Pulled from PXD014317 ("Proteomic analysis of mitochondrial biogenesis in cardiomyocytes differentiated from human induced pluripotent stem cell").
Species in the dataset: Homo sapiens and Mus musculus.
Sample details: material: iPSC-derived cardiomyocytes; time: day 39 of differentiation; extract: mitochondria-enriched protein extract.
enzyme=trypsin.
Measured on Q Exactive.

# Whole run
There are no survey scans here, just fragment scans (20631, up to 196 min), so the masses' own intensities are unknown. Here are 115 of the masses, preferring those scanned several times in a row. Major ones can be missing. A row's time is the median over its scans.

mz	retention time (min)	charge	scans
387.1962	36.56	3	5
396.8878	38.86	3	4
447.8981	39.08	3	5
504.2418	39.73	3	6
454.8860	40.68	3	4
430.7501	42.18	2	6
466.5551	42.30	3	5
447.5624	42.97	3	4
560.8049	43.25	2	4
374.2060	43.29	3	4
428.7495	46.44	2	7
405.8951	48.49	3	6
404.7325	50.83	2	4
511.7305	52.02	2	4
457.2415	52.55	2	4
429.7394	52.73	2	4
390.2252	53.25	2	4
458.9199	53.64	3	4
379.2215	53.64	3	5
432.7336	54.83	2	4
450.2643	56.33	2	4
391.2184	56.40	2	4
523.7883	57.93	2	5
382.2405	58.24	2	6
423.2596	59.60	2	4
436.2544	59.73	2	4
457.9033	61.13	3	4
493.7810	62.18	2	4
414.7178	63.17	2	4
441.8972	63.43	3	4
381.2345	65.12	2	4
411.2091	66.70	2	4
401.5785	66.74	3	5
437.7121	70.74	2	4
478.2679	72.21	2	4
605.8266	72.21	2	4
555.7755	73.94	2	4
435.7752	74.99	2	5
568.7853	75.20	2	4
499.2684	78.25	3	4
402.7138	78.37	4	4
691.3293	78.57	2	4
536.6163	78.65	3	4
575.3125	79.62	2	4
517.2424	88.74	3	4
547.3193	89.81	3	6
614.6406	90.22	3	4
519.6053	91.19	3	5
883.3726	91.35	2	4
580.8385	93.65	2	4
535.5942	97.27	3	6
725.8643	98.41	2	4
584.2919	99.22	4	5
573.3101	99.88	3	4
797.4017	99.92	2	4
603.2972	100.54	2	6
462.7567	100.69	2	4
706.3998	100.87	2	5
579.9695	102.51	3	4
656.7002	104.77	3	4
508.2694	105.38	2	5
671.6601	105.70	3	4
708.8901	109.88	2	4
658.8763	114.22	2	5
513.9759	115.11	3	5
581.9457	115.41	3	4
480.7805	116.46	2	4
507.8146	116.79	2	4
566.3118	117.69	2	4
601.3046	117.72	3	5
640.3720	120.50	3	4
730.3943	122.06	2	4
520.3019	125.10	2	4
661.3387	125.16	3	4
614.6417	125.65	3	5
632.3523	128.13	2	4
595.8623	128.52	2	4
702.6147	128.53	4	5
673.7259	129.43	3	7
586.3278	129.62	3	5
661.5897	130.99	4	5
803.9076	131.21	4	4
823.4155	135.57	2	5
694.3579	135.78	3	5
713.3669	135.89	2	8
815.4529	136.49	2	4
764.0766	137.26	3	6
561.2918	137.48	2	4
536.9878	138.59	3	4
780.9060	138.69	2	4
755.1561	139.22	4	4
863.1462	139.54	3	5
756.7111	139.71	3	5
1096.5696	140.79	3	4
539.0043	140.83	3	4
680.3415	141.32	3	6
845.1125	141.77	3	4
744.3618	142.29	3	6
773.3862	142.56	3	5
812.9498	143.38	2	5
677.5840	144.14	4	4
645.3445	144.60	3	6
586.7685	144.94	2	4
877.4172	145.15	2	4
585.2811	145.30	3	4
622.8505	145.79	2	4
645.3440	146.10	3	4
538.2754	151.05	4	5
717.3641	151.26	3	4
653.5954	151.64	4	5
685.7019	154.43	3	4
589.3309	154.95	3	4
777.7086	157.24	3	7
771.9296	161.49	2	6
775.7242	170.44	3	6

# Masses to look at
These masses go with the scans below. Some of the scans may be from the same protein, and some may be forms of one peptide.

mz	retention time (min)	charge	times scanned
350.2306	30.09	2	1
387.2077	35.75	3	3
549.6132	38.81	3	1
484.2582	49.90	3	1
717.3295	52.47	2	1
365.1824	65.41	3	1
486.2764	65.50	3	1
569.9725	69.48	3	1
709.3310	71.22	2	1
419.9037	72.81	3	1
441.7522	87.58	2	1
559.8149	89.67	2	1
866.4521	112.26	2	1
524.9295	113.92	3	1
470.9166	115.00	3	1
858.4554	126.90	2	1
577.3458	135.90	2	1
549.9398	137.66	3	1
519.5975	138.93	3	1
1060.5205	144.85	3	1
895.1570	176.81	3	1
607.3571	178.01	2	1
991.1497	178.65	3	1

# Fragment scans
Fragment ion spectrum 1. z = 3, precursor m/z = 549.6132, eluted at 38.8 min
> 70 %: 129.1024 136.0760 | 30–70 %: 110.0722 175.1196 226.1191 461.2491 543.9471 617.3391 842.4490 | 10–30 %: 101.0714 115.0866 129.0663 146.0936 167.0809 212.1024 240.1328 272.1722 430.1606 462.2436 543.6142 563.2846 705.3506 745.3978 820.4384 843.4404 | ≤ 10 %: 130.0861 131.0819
Ion assignments: {"y1 +R": 175.1196, "y4 +ASQ": 461.2491, "y6 +GV": 617.3391, "y7 +Q": 745.3978, "y8 +P": 842.4490, "a1": 101.0714, "prec-H2O³⁺": 543.6142, "int(PQ)": 226.1191, "immonium Y": 136.0760}
Interpretation: QQEQKYPQGVASQR
Conf.: fairly high, 90%
Source protein: Insulin-like growth factor 2 mRNA-binding protein 2 (IGF2BP2, Q9Y6M1)

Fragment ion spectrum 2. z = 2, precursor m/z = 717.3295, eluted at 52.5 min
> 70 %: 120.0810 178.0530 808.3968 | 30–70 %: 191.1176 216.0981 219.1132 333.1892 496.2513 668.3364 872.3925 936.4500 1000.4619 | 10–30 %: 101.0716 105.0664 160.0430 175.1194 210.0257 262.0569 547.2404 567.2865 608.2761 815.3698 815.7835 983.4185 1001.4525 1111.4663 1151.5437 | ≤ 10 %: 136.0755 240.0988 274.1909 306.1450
Ion assignments: {"y1 +R": 175.1194, "y3 +GT": 333.1892, "y4 +Y": 496.2513, "y5 +A": 567.2865, "y6 +T": 668.3364, "y7 +M[+15.9949]": 815.3698, "y8 +G": 872.3925, "y9 +Q": 1000.4619, "y11²⁺ +SQ": 608.2761, "b2 +FA": 219.1132, "b3 +S": 306.1450, "y8-CH4SO": 808.3968, "y9-CH4SO": 936.4500, "y9-NH3": 983.4185, "y11-CH4SO": 1151.5437, "a2": 191.1176, "int(SQ)": 216.0981, "immonium Q": 101.0716, "immonium F": 120.0810, "immonium Y": 136.0755}
Interpretation: FASQQGM[+15.9949]TAYGTR
Conf.: high, 99%
Source protein: Calponin-1 (CNN1, P51911)

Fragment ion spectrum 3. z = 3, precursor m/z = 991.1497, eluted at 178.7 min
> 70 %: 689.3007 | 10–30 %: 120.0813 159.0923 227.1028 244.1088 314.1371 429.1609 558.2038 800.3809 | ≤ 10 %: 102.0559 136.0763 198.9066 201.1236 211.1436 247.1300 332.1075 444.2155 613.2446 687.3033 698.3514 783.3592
Ion assignments: {"y2 +DL": 247.1300, "y6": 689.3007, "b2 +GW": 244.1088, "b4 +IS": 444.2155, "b6 +EN": 687.3033, "b7 +I": 800.3809, "b7-NH3": 783.3592, "int(IS)": 201.1236, "int(IP)": 211.1436, "int(EP)": 227.1028, "int(TDD)": 332.1075, "int(PTDD)": 429.1609, "int(PESED)": 558.2038, "immonium E": 102.0559, "immonium W": 159.0923}
Interpretation: GWISENIPIVITTEPTDDTTVPESEDL
Conf.: low, 60%
Source protein: Myozenin-2 (MYOZ2, Q9NPC6), if the peptide is right

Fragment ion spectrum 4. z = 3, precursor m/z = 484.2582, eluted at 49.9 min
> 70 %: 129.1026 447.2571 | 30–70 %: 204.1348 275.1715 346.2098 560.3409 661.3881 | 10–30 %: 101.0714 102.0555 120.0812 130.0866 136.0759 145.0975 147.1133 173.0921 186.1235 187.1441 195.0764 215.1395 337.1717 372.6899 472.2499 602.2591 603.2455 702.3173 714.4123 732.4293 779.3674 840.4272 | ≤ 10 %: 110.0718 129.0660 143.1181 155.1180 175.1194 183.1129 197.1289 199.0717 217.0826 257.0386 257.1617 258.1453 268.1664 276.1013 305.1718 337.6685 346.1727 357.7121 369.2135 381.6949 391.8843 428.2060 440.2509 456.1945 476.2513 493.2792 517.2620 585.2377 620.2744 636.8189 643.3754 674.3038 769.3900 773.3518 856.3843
Ion assignments: {"y1 +K": 147.1133, "y2 +G": 204.1348, "y3 +A": 275.1715, "y4 +A": 346.2098, "y5 +T": 447.2571, "y6 +L": 560.3409, "y7 +T": 661.3881, "y8 +A": 732.4293, "b2 +QM[+15.9949]": 276.1013, "b5 +KSE": 620.2744, "y1-H2O": 129.1026, "y1-NH3": 130.0866, "y2-H2O": 186.1235, "y3-H2O": 257.1617, "y3-NH3": 258.1453, "y7-H2O": 643.3754, "y8-H2O": 714.4123, "y8-H2O²⁺": 357.7121, "b5-H2O": 602.2591, "b5-NH3": 603.2455, "b6-NH3": 702.3173, "b7-NH3": 773.3518, "a1": 101.0714, "int(AG)": 129.0660, "int(AT-CO)": 145.0975, "int(AT)": 173.0921, "int(TL-CO)": 187.1441, "int(TL-H2O)": 197.1289, "int(SE-H2O)": 199.0717, "int(TL)": 215.1395, "int(SE)": 217.0826, "immonium E": 102.0555}
Interpretation: QM[+15.9949]KSEVATLTAAGK
Conf.: high, 99%
Source protein: ATP synthase F(1) complex subunit gamma, mitochondrial (ATP5F1C, P36542)

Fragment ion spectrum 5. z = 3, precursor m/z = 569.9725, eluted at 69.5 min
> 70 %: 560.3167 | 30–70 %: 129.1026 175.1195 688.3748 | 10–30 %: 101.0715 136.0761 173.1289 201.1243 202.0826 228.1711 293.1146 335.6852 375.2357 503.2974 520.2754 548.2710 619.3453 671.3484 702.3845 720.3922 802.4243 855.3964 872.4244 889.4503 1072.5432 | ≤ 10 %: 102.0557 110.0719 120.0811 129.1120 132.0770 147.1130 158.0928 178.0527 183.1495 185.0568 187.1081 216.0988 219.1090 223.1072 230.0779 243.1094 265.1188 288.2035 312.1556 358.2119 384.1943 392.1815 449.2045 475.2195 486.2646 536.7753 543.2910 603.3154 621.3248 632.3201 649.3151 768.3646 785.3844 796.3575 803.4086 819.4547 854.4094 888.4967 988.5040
Ion assignments: {"y1 +R": 175.1195, "y2 +L": 288.2035, "y3 +S": 375.2357, "y4 +Q": 503.2974, "y5 +G": 560.3167, "y6 +Q": 688.3748, "y7 +N": 802.4243, "y8 +S": 889.4503, "b2 +VK": 228.1711, "b4 +YE": 520.2754, "b5 +V": 619.3453, "b6 +T": 720.3922, "b7 +V": 819.4547, "b11²⁺": 603.3154, "y1-NH3": 158.0928, "y3-NH3": 358.2119, "y4-NH3": 486.2646, "y5-NH3": 543.2910, "y6-NH3": 671.3484, "y6-H2O²⁺": 335.6852, "y7-NH3": 785.3844, "y8-NH3": 872.4244, "y10-NH3": 1072.5432, "y10-NH3²⁺": 536.7753, "b6-H2O": 702.3845, "int(VT-CO)": 173.1289, "int(VS)": 187.1081, "int(VT)": 201.1243, "int(SN)": 202.0826, "int(QS)": 216.0988, "int(NQ)": 243.1094, "int(YE-CO)": 265.1188, "int(YE)": 293.1146, "int(YEV)": 392.1815, "immonium Q": 101.0715, "immonium E": 102.0557, "immonium R": 129.1120, "immonium Y": 136.0761}
Interpretation: VKYEVTVSNQGQSLR
Conf.: high, 98%
Source protein: Integrin alpha-7 (ITGA7, Q13683)

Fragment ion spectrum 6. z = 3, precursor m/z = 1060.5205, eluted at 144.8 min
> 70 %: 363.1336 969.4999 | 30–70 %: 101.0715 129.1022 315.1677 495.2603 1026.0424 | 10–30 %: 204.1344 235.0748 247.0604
Ion assignments: {"y2 +GK": 204.1344, "y4 +YQ": 495.2603, "b2 +M[+15.9949]S": 235.0748, "b3 +Q": 363.1336, "y1-H2O": 129.1022, "y3-NH3": 315.1677, "immonium Q": 101.0715}
Interpretation: M[+15.9949]SQYLESM[+15.9949]QIGDTIEFRGPSGLLVYQGK
Conf.: low, 60%
Source protein: NADH-cytochrome b5 reductase 3 (CYB5R3, P00387), if the peptide is right

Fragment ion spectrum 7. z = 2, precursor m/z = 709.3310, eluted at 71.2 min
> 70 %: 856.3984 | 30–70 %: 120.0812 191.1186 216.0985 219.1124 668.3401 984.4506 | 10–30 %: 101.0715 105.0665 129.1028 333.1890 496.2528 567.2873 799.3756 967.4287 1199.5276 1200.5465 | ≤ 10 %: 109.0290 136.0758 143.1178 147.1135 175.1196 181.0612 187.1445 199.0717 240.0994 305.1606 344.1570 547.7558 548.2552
Against scan 2, this peptide measures about 16.00 Da lighter. The peaks in common include scan 2's b2, y1, y3, y4, y5 and y6. Moved by the same mass: that scan's y7 to 799.3756, y8 to 856.3984, y9 to 984.4506.
Ion assignments: {"y1 +R": 175.1196, "y3 +GT": 333.1890, "y4 +Y": 496.2528, "y5 +A": 567.2873, "y6 +T": 668.3401, "y7 +M": 799.3756, "y8 +G": 856.3984, "y9 +Q": 984.4506, "y11 +SQ": 1199.5276, "b2 +FA": 219.1124, "y9-NH3": 967.4287, "y10-H2O²⁺": 547.7558, "y10-NH3²⁺": 548.2552, "a2": 191.1186, "int(SQ)": 216.0985, "int(SQQ)": 344.1570, "immonium Q": 101.0715, "immonium F": 120.0812, "immonium Y": 136.0758}
Interpretation: FASQQGMTAYGTR
Conf.: high, 99%
Source protein: Calponin-1 (CNN1, P51911)

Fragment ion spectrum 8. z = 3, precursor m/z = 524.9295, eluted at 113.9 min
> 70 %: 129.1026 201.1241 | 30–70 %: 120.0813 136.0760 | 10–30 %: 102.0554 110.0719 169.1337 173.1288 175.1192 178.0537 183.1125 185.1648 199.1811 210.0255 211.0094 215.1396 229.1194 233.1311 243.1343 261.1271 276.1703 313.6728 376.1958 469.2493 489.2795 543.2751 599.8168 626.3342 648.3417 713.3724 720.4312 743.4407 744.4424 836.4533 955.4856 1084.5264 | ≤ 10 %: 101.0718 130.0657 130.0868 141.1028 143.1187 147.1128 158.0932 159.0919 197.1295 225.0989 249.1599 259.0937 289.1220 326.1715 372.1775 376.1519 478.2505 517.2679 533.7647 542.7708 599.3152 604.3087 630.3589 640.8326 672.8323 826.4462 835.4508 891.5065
Ion assignments: {"y1 +R": 175.1192, "y3 +SN": 376.1958, "y4 +L": 489.2795, "y5 +H": 626.3342, "y5²⁺": 313.6728, "y6 +S": 713.3724, "y7 +L": 826.4462, "y8 +E": 955.4856, "y8²⁺": 478.2505, "y9 +E": 1084.5264, "y9²⁺": 542.7708, "y10²⁺ +L": 599.3152, "y11²⁺ +M[+15.9949]": 672.8323, "b2 +DI": 229.1194, "b3 +M[+15.9949]": 376.1519, "y1-NH3": 158.0932, "y8-H2O²⁺": 469.2493, "y9-H2O²⁺": 533.7647, "y11-CH4SO²⁺": 640.8326, "a2": 201.1241, "int(LEE)": 372.1775, "immonium E": 102.0554, "immonium H": 110.0719, "y9²⁺ 13C": 543.2751, "y10²⁺ 13C": 599.8168}
Interpretation: DIM[+15.9949]LEELSHLSNR
Conf.: high, 99%
Source protein: Myozenin-2 (MYOZ2, Q9NPC6)

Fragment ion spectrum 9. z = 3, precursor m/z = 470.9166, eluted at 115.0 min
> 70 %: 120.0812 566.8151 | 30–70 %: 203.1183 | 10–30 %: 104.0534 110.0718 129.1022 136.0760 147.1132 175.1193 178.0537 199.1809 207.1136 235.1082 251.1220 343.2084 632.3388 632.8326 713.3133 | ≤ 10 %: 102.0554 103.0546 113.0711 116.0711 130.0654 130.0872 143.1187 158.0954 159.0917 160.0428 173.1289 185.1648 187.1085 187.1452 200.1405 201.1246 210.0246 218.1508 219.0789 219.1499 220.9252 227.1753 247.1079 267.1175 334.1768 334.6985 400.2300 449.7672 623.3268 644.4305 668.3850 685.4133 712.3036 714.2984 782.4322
Ion assignments: {"y1 +R": 175.1193, "y6": 685.4133, "y6²⁺": 343.2084, "y7²⁺ +N": 400.2300, "y8²⁺ +V": 449.7672, "y10²⁺ +SF": 566.8151, "y11²⁺ +M": 632.3388, "y1-NH3": 158.0954, "y6-NH3": 668.3850, "y6-NH3²⁺": 334.6985, "y7-NH3": 782.4322, "y11-H2O²⁺": 623.3268, "a2": 251.1220, "int(LS-CO)": 173.1289, "int(LS)": 201.1246, "int(SF-CO)": 207.1136, "int(MS)": 219.0789, "int(SF)": 235.1082, "int(SFV)": 334.1768, "immonium M": 104.0534, "immonium F": 120.0812}
Interpretation: FMSFVNPLSGRR
Conf.: high, 99%
Source protein: Myozenin-2 (MYOZ2, Q9NPC6)

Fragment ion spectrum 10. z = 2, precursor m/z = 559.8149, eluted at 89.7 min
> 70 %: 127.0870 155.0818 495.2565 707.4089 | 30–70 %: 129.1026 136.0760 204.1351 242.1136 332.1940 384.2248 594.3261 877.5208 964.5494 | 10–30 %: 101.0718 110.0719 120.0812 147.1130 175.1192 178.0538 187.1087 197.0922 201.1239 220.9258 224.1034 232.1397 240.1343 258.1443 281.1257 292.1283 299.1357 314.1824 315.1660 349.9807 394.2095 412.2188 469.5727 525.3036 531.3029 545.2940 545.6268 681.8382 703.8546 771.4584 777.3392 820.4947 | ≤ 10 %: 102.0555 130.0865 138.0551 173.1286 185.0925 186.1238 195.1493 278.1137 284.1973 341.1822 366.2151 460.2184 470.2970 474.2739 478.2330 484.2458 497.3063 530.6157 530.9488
Ion assignments: {"y1 +K": 147.1130, "y2 +G": 204.1351, "y3 +Q": 332.1940, "y4 +Y": 495.2565, "y5 +V": 594.3261, "y6 +L": 707.4089, "y7 +L": 820.4947, "y8 +G": 877.5208, "y9 +S": 964.5494, "y10²⁺ +P": 531.3029, "b2 +GP": 155.0818, "b3 +S": 242.1136, "b4 +G": 299.1357, "b5 +L": 412.2188, "b6 +L": 525.3036, "y1-H2O": 129.1026, "y1-NH3": 130.0865, "y2-H2O": 186.1238, "y2-NH3": 187.1087, "y3-H2O": 314.1824, "y3-NH3": 315.1660, "y4-NH3": 478.2330, "b3-H2O": 224.1034, "b4-H2O": 281.1257, "b5-H2O": 394.2095, "a2": 127.0870, "a5": 384.2248, "a6": 497.3063, "int(PS)": 185.0925, "int(SGL-H2O)": 240.1343, "int(SGL)": 258.1443, "int(GLL)": 284.1973, "int(YQ)": 292.1283, "immonium Q": 101.0718, "immonium Y": 136.0760}
Interpretation: GPSGLLVYQGK
Conf.: high, 99%
Source protein: NADH-cytochrome b5 reductase 3 (CYB5R3, P00387)

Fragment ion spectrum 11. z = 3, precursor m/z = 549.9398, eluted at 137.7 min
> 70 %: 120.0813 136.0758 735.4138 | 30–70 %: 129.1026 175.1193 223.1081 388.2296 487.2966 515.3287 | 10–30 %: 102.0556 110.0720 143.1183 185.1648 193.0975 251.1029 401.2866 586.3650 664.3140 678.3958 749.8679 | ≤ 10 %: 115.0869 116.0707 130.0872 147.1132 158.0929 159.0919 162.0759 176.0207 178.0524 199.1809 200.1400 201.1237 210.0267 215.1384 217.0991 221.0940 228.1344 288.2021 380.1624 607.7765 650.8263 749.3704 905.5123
Ion assignments: {"y1 +R": 175.1193, "y2 +I": 288.2021, "y3 +I": 401.2866, "y4 +N": 515.3287, "y5 +Y": 678.3958, "y6 +G": 735.4138, "y8 +GI": 905.5123, "b2 +SY": 251.1029, "y1-NH3": 158.0929, "b3-H2O": 380.1624, "a2": 223.1081, "int(GY-CO)": 193.0975, "int(NI-CO)": 200.1400, "int(GY)": 221.0940, "int(NI)": 228.1344, "immonium E": 102.0556, "immonium F": 120.0813, "immonium Y": 136.0758}
Interpretation: SYFSEEGIGYNIIR
Conf.: high, 99%
Source protein: Lysosomal acid glucosylceramidase (GBA1, P04062)

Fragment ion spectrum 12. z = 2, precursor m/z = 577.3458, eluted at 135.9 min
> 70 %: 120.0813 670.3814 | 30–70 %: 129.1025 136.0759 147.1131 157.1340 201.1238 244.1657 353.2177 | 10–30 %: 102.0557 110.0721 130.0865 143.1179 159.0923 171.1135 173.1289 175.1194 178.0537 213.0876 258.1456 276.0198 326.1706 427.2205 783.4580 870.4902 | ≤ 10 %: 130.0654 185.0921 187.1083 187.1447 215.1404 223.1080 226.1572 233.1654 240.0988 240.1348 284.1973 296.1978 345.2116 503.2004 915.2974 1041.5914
Ion assignments: {"y1 +K": 147.1131, "y2 +P": 244.1657, "y3 +T": 345.2116, "y6 +PDL": 670.3814, "y7 +I": 783.4580, "y8 +S": 870.4902, "b2 +LG": 171.1135, "b3 +L": 284.1973, "y1-H2O": 129.1025, "y1-NH3": 130.0865, "y2-H2O": 226.1572, "b4-H2O": 353.2177, "a2": 143.1179, "int(GLS-H2O)": 240.1348, "int(GLS)": 258.1456, "int(IPD)": 326.1706, "int(PDLT)": 427.2205}
Interpretation: LGLSIPDLTPK
Conf.: high, 99%
Source protein: Transmembrane protein 65 (TMEM65, Q6PI78)

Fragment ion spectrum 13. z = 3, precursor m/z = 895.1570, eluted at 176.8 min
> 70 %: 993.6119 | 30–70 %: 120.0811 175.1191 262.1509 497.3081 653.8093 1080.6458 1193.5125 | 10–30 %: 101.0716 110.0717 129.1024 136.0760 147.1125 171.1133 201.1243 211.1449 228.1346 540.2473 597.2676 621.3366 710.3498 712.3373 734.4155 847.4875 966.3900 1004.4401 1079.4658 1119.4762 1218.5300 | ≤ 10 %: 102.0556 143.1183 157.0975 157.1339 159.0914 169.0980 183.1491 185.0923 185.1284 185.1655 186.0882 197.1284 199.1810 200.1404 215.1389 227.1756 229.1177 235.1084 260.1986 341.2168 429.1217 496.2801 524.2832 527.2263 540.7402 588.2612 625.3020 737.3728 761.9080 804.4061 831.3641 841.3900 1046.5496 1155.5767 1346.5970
Ion assignments: {"y1 +K": 147.1125, "y2 +L": 260.1986, "y9": 993.6119, "y9²⁺": 497.3081, "y10 +S": 1080.6458, "b11": 966.3900, "b12 +L": 1079.4658, "b13 +N": 1193.5125, "y1-H2O": 129.1024, "b10-CH4SO": 831.3641, "int(GGA)": 186.0882, "int(LNI)": 341.2168, "int(PAQNL)": 524.2832, "int(PPAQNL)": 621.3366, "immonium Q": 101.0716, "immonium F": 120.0811}
Interpretation: GFGGAM[+15.9949]TDAAALNILALSPPAQNLLLK
Conf.: fairly high, 90%
Source protein: Lysosomal acid glucosylceramidase (GBA1, P04062)

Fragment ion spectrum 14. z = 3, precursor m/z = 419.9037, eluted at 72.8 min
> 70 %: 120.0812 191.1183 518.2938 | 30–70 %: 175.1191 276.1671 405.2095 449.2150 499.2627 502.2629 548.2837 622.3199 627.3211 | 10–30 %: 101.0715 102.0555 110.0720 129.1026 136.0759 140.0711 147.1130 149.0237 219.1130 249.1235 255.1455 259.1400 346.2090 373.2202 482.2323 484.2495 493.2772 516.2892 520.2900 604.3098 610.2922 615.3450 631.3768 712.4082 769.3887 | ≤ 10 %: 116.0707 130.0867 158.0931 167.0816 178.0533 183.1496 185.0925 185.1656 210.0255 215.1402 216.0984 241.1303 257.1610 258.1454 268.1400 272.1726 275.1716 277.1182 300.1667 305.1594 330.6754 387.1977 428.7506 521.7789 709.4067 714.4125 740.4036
Ion assignments: {"y1 +R": 175.1191, "y2 +T": 276.1671, "y3 +E": 405.2095, "y4 +L": 518.2938, "y5 +I": 631.3768, "b4": 499.2627, "b5 +Q": 627.3211, "b6 +I": 740.4036, "y1-NH3": 158.0931, "y2-NH3": 259.1400, "y3-H2O": 387.1977, "b2-NH3": 268.1400, "b4-NH3": 482.2323, "b4-H2O²⁺": 241.1303, "b5-NH3": 610.2922, "b5-H2O²⁺": 305.1594, "a1": 101.0715, "a6": 712.4082, "immonium E": 102.0555}
Interpretation: QRVDQILETR
Conf.: high, 99%
Source protein: Integrin alpha-7 (ITGA7, Q13683)

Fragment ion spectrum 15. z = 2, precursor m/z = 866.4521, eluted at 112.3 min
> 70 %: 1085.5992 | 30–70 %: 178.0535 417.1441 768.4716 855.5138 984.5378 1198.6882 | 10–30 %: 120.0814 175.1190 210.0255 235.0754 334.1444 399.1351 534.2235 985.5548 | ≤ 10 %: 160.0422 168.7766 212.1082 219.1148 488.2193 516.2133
Ion assignments: {"y1 +R": 175.1190, "y7": 768.4716, "y8 +S": 855.5138, "y9 +E": 984.5378, "y10 +T": 1085.5992, "y11 +I": 1198.6882, "b5": 534.2235, "b4-H2O": 417.1441, "b5-H2O": 516.2133, "int(SM[+15.9949])": 235.0754, "int(SM[+15.9949]V)": 334.1444}
Interpretation: EASM[+15.9949]VITESPAALQLR
Conf.: fairly high, 90%
Source protein: Stomatin (STOM, P27105)

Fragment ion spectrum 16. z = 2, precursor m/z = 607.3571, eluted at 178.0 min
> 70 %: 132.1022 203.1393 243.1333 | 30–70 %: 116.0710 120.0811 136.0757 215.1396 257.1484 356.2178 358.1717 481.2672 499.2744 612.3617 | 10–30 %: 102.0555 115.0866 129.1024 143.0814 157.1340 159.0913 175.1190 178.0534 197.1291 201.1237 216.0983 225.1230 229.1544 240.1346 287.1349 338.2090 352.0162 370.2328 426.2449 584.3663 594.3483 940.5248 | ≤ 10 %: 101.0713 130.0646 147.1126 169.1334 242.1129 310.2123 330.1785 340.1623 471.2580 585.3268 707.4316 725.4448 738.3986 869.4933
Ion assignments: {"y1 +L": 132.1022, "y2 +A": 203.1393, "b2 +EL": 243.1333, "b3 +I": 356.2178, "b4 +E[+14.0157]": 499.2744, "b5 +I": 612.3617, "b6 +I": 725.4448, "b8 +SG": 869.4933, "b9 +A": 940.5248, "y6-H2O": 471.2580, "b2-H2O": 225.1230, "b3-H2O": 338.2090, "b4-H2O": 481.2672, "b5-H2O": 594.3483, "b6-H2O": 707.4316, "a1": 102.0555, "a2": 215.1396, "a5": 584.3663, "int(AA-CO)": 115.0866, "int(AA)": 143.0814, "int(IS)": 201.1237, "int(SGA)": 216.0983, "int(IE[+14.0157]-CO)": 229.1544, "int(IE[+14.0157])": 257.1484, "int(SGAA)": 287.1349, "int(LIE[+14.0157])": 370.2328}
Interpretation: ELIE[+14.0157]IISGAAAL
Conf.: fairly high, 90%
Source protein: ATP synthase F(1) complex subunit gamma, mitochondrial (ATP5F1C, P36542)

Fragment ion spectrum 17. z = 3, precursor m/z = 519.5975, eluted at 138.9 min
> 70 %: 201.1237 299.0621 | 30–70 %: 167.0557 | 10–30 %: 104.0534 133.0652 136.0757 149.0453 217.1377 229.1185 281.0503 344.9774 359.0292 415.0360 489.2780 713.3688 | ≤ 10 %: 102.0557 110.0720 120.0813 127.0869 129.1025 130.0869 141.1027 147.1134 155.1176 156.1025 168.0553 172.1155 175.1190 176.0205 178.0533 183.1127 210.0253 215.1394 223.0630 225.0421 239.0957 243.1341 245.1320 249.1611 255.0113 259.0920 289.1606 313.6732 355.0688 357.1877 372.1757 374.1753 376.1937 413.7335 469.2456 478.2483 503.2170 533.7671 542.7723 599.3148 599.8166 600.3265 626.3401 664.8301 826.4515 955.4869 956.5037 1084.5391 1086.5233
Relative to scan 8, this peptide measures about 16.00 Da lighter. Shared peaks include scan 8's y5²⁺, y6, y7, y8, y8²⁺, y9, y9²⁺ and y10²⁺. Moved by the same mass, divided by the ion's charge: that scan's y11²⁺ to 664.8301.
Ion assignments: {"y1 +R": 175.1190, "y2 +N": 289.1606, "y3 +S": 376.1937, "y4 +L": 489.2780, "y5 +H": 626.3401, "y5²⁺": 313.6732, "y6 +S": 713.3688, "y6²⁺": 357.1877, "y7 +L": 826.4515, "y7²⁺": 413.7335, "y8 +E": 955.4869, "y8²⁺": 478.2483, "y9 +E": 1084.5391, "y9²⁺": 542.7723, "y10²⁺ +L": 599.3148, "y11²⁺ +M": 664.8301, "b2 +DI": 229.1185, "y8-H2O²⁺": 469.2456, "y9-H2O²⁺": 533.7671, "a2": 201.1237, "int(LEE)": 372.1757, "int(MLE)": 374.1753, "int(MLEE)": 503.2170, "immonium E": 102.0557, "immonium M": 104.0534, "immonium H": 110.0720, "y10²⁺ 13C": 599.8166}
Interpretation: DIMLEELSHLSNR
Conf.: high, 99%
Source protein: Myozenin-2 (MYOZ2, Q9NPC6)

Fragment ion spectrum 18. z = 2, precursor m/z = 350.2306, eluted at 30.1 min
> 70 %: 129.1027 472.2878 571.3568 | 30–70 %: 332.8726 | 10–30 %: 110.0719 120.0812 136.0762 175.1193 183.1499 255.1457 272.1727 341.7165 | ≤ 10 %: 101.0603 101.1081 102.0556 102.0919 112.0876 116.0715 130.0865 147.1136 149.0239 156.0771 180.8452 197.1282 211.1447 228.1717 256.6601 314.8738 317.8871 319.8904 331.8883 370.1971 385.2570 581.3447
Ion assignments: {"y1 +K": 147.1136, "y6": 571.3568, "y1-H2O": 129.1027, "y1-NH3": 130.0865, "a1": 101.1081, "prec-NH3²⁺": 341.7165}
Interpretation: KKPGAAK
Conf.: fairly high, 90%
Source protein: Germ cell nuclear acidic protein (GCNA, Q96QF7)

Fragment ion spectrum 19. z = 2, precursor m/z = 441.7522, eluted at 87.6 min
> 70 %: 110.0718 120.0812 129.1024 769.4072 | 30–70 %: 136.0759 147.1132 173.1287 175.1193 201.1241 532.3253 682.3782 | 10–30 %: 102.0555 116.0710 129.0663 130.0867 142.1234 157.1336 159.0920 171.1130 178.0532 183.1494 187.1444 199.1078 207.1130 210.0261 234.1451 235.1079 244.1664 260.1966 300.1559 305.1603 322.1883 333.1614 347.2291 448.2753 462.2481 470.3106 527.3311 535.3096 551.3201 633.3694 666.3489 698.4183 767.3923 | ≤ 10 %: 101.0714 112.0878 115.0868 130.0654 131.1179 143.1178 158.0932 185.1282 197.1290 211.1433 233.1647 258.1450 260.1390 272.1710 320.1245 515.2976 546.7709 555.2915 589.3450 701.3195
Ion assignments: {"y1 +K": 147.1132, "y2 +L": 260.1966, "y3 +S": 347.2291, "y4 +T": 448.2753, "y6 +SF": 682.3782, "y7 +S": 769.4072, "b2 +IS": 201.1241, "y1-H2O": 129.1024, "y1-NH3": 130.0867, "a2": 173.1287, "immonium F": 120.0812}
Interpretation: ISSFTSLK
Conf.: high, 98%
Source protein: Spatacsin (SPG11, Q96JI7)

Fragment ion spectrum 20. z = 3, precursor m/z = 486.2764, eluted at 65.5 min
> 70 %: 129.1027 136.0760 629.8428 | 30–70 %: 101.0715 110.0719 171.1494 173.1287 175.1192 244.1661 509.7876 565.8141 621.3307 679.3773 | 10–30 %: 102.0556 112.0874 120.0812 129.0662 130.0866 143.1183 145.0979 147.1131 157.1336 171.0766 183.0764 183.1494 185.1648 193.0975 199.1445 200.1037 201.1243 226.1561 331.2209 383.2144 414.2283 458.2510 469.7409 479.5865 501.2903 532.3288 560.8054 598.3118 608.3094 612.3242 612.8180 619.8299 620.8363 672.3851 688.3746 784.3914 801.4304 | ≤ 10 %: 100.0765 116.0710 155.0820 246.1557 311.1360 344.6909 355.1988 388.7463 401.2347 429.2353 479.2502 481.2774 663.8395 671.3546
Ion assignments: {"y1 +R": 175.1192, "y2 +R": 331.2209, "y5 +VEE": 688.3746, "y5²⁺": 344.6909, "y6²⁺ +L": 401.2347, "y8²⁺ +TV": 501.2903, "y9²⁺ +E": 565.8141, "y10²⁺ +Q": 629.8428, "y11²⁺ +V": 679.3773, "b2 +VV": 199.1445, "y5-NH3": 671.3546, "y10-H2O²⁺": 620.8363, "y10-NH3²⁺": 621.3307, "a2": 171.1494, "immonium Q": 101.0715, "immonium E": 102.0556, "immonium R-NH3": 112.0874}
Interpretation: VVQETVLVEERR
Conf.: high, 99%
Source protein: Band 4.1-like protein 3 (EPB41L3, Q9Y2J2)

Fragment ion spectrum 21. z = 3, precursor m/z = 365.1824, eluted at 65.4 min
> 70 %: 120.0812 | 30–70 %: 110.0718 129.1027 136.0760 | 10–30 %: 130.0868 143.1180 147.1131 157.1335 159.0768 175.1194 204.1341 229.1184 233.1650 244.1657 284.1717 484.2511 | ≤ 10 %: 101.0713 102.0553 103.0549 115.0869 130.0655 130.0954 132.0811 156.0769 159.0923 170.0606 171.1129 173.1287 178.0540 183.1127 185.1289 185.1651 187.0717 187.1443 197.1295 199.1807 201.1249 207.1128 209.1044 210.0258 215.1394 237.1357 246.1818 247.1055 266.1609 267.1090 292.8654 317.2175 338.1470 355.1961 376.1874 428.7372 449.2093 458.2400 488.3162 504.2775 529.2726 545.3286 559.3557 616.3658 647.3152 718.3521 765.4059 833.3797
Ion assignments: {"y1 +K": 147.1131, "y2 +H": 284.1717, "y3²⁺ +E": 207.1128, "y4 +A": 484.2511, "y5 +Y": 647.3152, "y6 +A": 718.3521, "y7 +D": 833.3797, "b3 +FLD": 376.1874, "y1-H2O": 129.1027, "y1-NH3": 130.0868, "y2-H2O": 266.1609, "a2": 233.1650, "int(DA-CO)": 159.0768, "int(DA)": 187.0717, "int(LD-CO)": 201.1249, "int(LD)": 229.1184, "int(EH)": 267.1090, "int(AEH)": 338.1470, "immonium E": 102.0553, "immonium H": 110.0718, "immonium F": 120.0812, "immonium Y": 136.0760}
Interpretation: FLDAYAEHK
Conf.: high, 99%
Source protein: Lysosomal acid glucosylceramidase (GBA1, P04062)

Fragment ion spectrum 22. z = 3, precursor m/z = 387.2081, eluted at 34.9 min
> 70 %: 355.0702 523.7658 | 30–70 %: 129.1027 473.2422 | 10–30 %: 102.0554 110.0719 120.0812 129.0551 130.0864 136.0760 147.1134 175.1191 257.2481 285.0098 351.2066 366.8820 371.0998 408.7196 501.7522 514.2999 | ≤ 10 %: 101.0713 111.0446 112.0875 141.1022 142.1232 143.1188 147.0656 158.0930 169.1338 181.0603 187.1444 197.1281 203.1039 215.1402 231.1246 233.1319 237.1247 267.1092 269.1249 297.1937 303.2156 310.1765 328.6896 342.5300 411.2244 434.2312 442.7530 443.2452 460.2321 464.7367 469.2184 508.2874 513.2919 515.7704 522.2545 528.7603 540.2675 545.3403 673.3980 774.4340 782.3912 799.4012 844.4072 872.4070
Ion assignments: {"y1 +R": 175.1191, "y5²⁺": 351.2066, "y6²⁺ +D": 408.7196, "y7²⁺ +E": 473.2422, "y8²⁺ +T": 523.7658, "b2 +LT": 215.1402, "b7": 872.4070, "y1-NH3": 158.0930, "y6-NH3": 799.4012, "b2-H2O": 197.1281, "a2": 187.1444, "immonium Q": 101.0713, "immonium E": 102.0554, "immonium R-NH3": 112.0875}
Interpretation: LTEDREQIR
Conf.: high, 99%
Source protein: Anthrax toxin receptor 1 (ANTXR1, Q9H6X2)

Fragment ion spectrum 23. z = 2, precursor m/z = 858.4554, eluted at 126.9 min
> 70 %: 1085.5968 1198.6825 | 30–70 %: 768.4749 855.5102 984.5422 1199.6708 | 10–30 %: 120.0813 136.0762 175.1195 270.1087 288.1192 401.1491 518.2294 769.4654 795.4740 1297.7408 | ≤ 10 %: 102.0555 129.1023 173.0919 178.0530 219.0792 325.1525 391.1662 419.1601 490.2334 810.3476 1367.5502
Relative to scan 15, the neutral mass is about 15.99 Da lighter. The peaks in common include scan 15's y1, y7, y8, y9, y10 and y11. Shifted by that mass: scan 15's b5 to 518.2294.
Ion assignments: {"y1 +R": 175.1195, "y7": 768.4749, "y8 +S": 855.5102, "y9 +E": 984.5422, "y10 +T": 1085.5968, "y11 +I": 1198.6825, "y12 +V": 1297.7408, "b3 +EAS": 288.1192, "b4 +M": 419.1601, "b5 +V": 518.2294, "b3-H2O": 270.1087, "b4-H2O": 401.1491, "a1": 102.0555, "a2": 173.0919, "a4": 391.1662, "a5": 490.2334, "int(SM)": 219.0792}
Interpretation: EASMVITESPAALQLR
Conf.: high, 99%
Source protein: Stomatin (STOM, P27105)

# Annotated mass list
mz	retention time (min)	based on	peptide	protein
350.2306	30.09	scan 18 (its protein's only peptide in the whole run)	KKPGAAK	GCNA (rests on one peptide)
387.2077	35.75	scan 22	LTEDREQIR	ANTXR1
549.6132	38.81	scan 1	QQEQKYPQGVASQR	IGF2BP2
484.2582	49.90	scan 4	QM[+15.9949]KSEVATLTAAGK	ATP5F1C
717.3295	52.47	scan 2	FASQQGM[+15.9949]TAYGTR	CNN1
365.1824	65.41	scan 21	FLDAYAEHK	GBA1
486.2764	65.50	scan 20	VVQETVLVEERR	EPB41L3
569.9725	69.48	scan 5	VKYEVTVSNQGQSLR	ITGA7
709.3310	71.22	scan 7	FASQQGMTAYGTR	CNN1
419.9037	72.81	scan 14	QRVDQILETR	ITGA7
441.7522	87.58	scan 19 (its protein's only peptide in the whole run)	ISSFTSLK	SPG11 (rests on one peptide)
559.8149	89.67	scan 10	GPSGLLVYQGK	CYB5R3
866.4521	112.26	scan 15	EASM[+15.9949]VITESPAALQLR	STOM
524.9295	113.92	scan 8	DIM[+15.9949]LEELSHLSNR	MYOZ2
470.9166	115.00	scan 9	FMSFVNPLSGRR	MYOZ2
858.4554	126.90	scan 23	EASMVITESPAALQLR	STOM
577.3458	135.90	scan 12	LGLSIPDLTPK	TMEM65
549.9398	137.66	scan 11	SYFSEEGIGYNIIR	GBA1
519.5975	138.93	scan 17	DIMLEELSHLSNR	MYOZ2
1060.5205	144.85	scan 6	M[+15.9949]SQYLESM[+15.9949]QIGDTIEFRGPSGLLVYQGK (uncertain)	CYB5R3, if the peptide is right
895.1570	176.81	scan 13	GFGGAM[+15.9949]TDAAALNILALSPPAQNLLLK	GBA1
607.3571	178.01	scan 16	ELIE[+14.0157]IISGAAAL	ATP5F1C
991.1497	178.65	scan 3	GWISENIPIVITTEPTDDTTVPESEDL (uncertain)	MYOZ2, if the peptide is right

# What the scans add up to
- Scans 4 and 16: 2 peptides of ATP synthase F(1) complex subunit gamma, mitochondrial (ATP5F1C, P36542). These scans cover residues 113-126 and 286-297 of its 298 residues.
- Scans 5 and 14: 2 peptides of Integrin alpha-7 (ITGA7, Q13683). These scans cover residues 148-157 and 884-898 of its 1181 residues.
- Scans 8, 9 and 17: 2 peptides of Myozenin-2 (MYOZ2, Q9NPC6). These scans cover residues 41-53 and 219-230 of its 264 residues. Scan 3 may belong here too.
- Scans 11, 13 and 21: 3 peptides of Lysosomal acid glucosylceramidase (GBA1, P04062). These scans cover residues 119-159 and 255-263 of its 536 residues.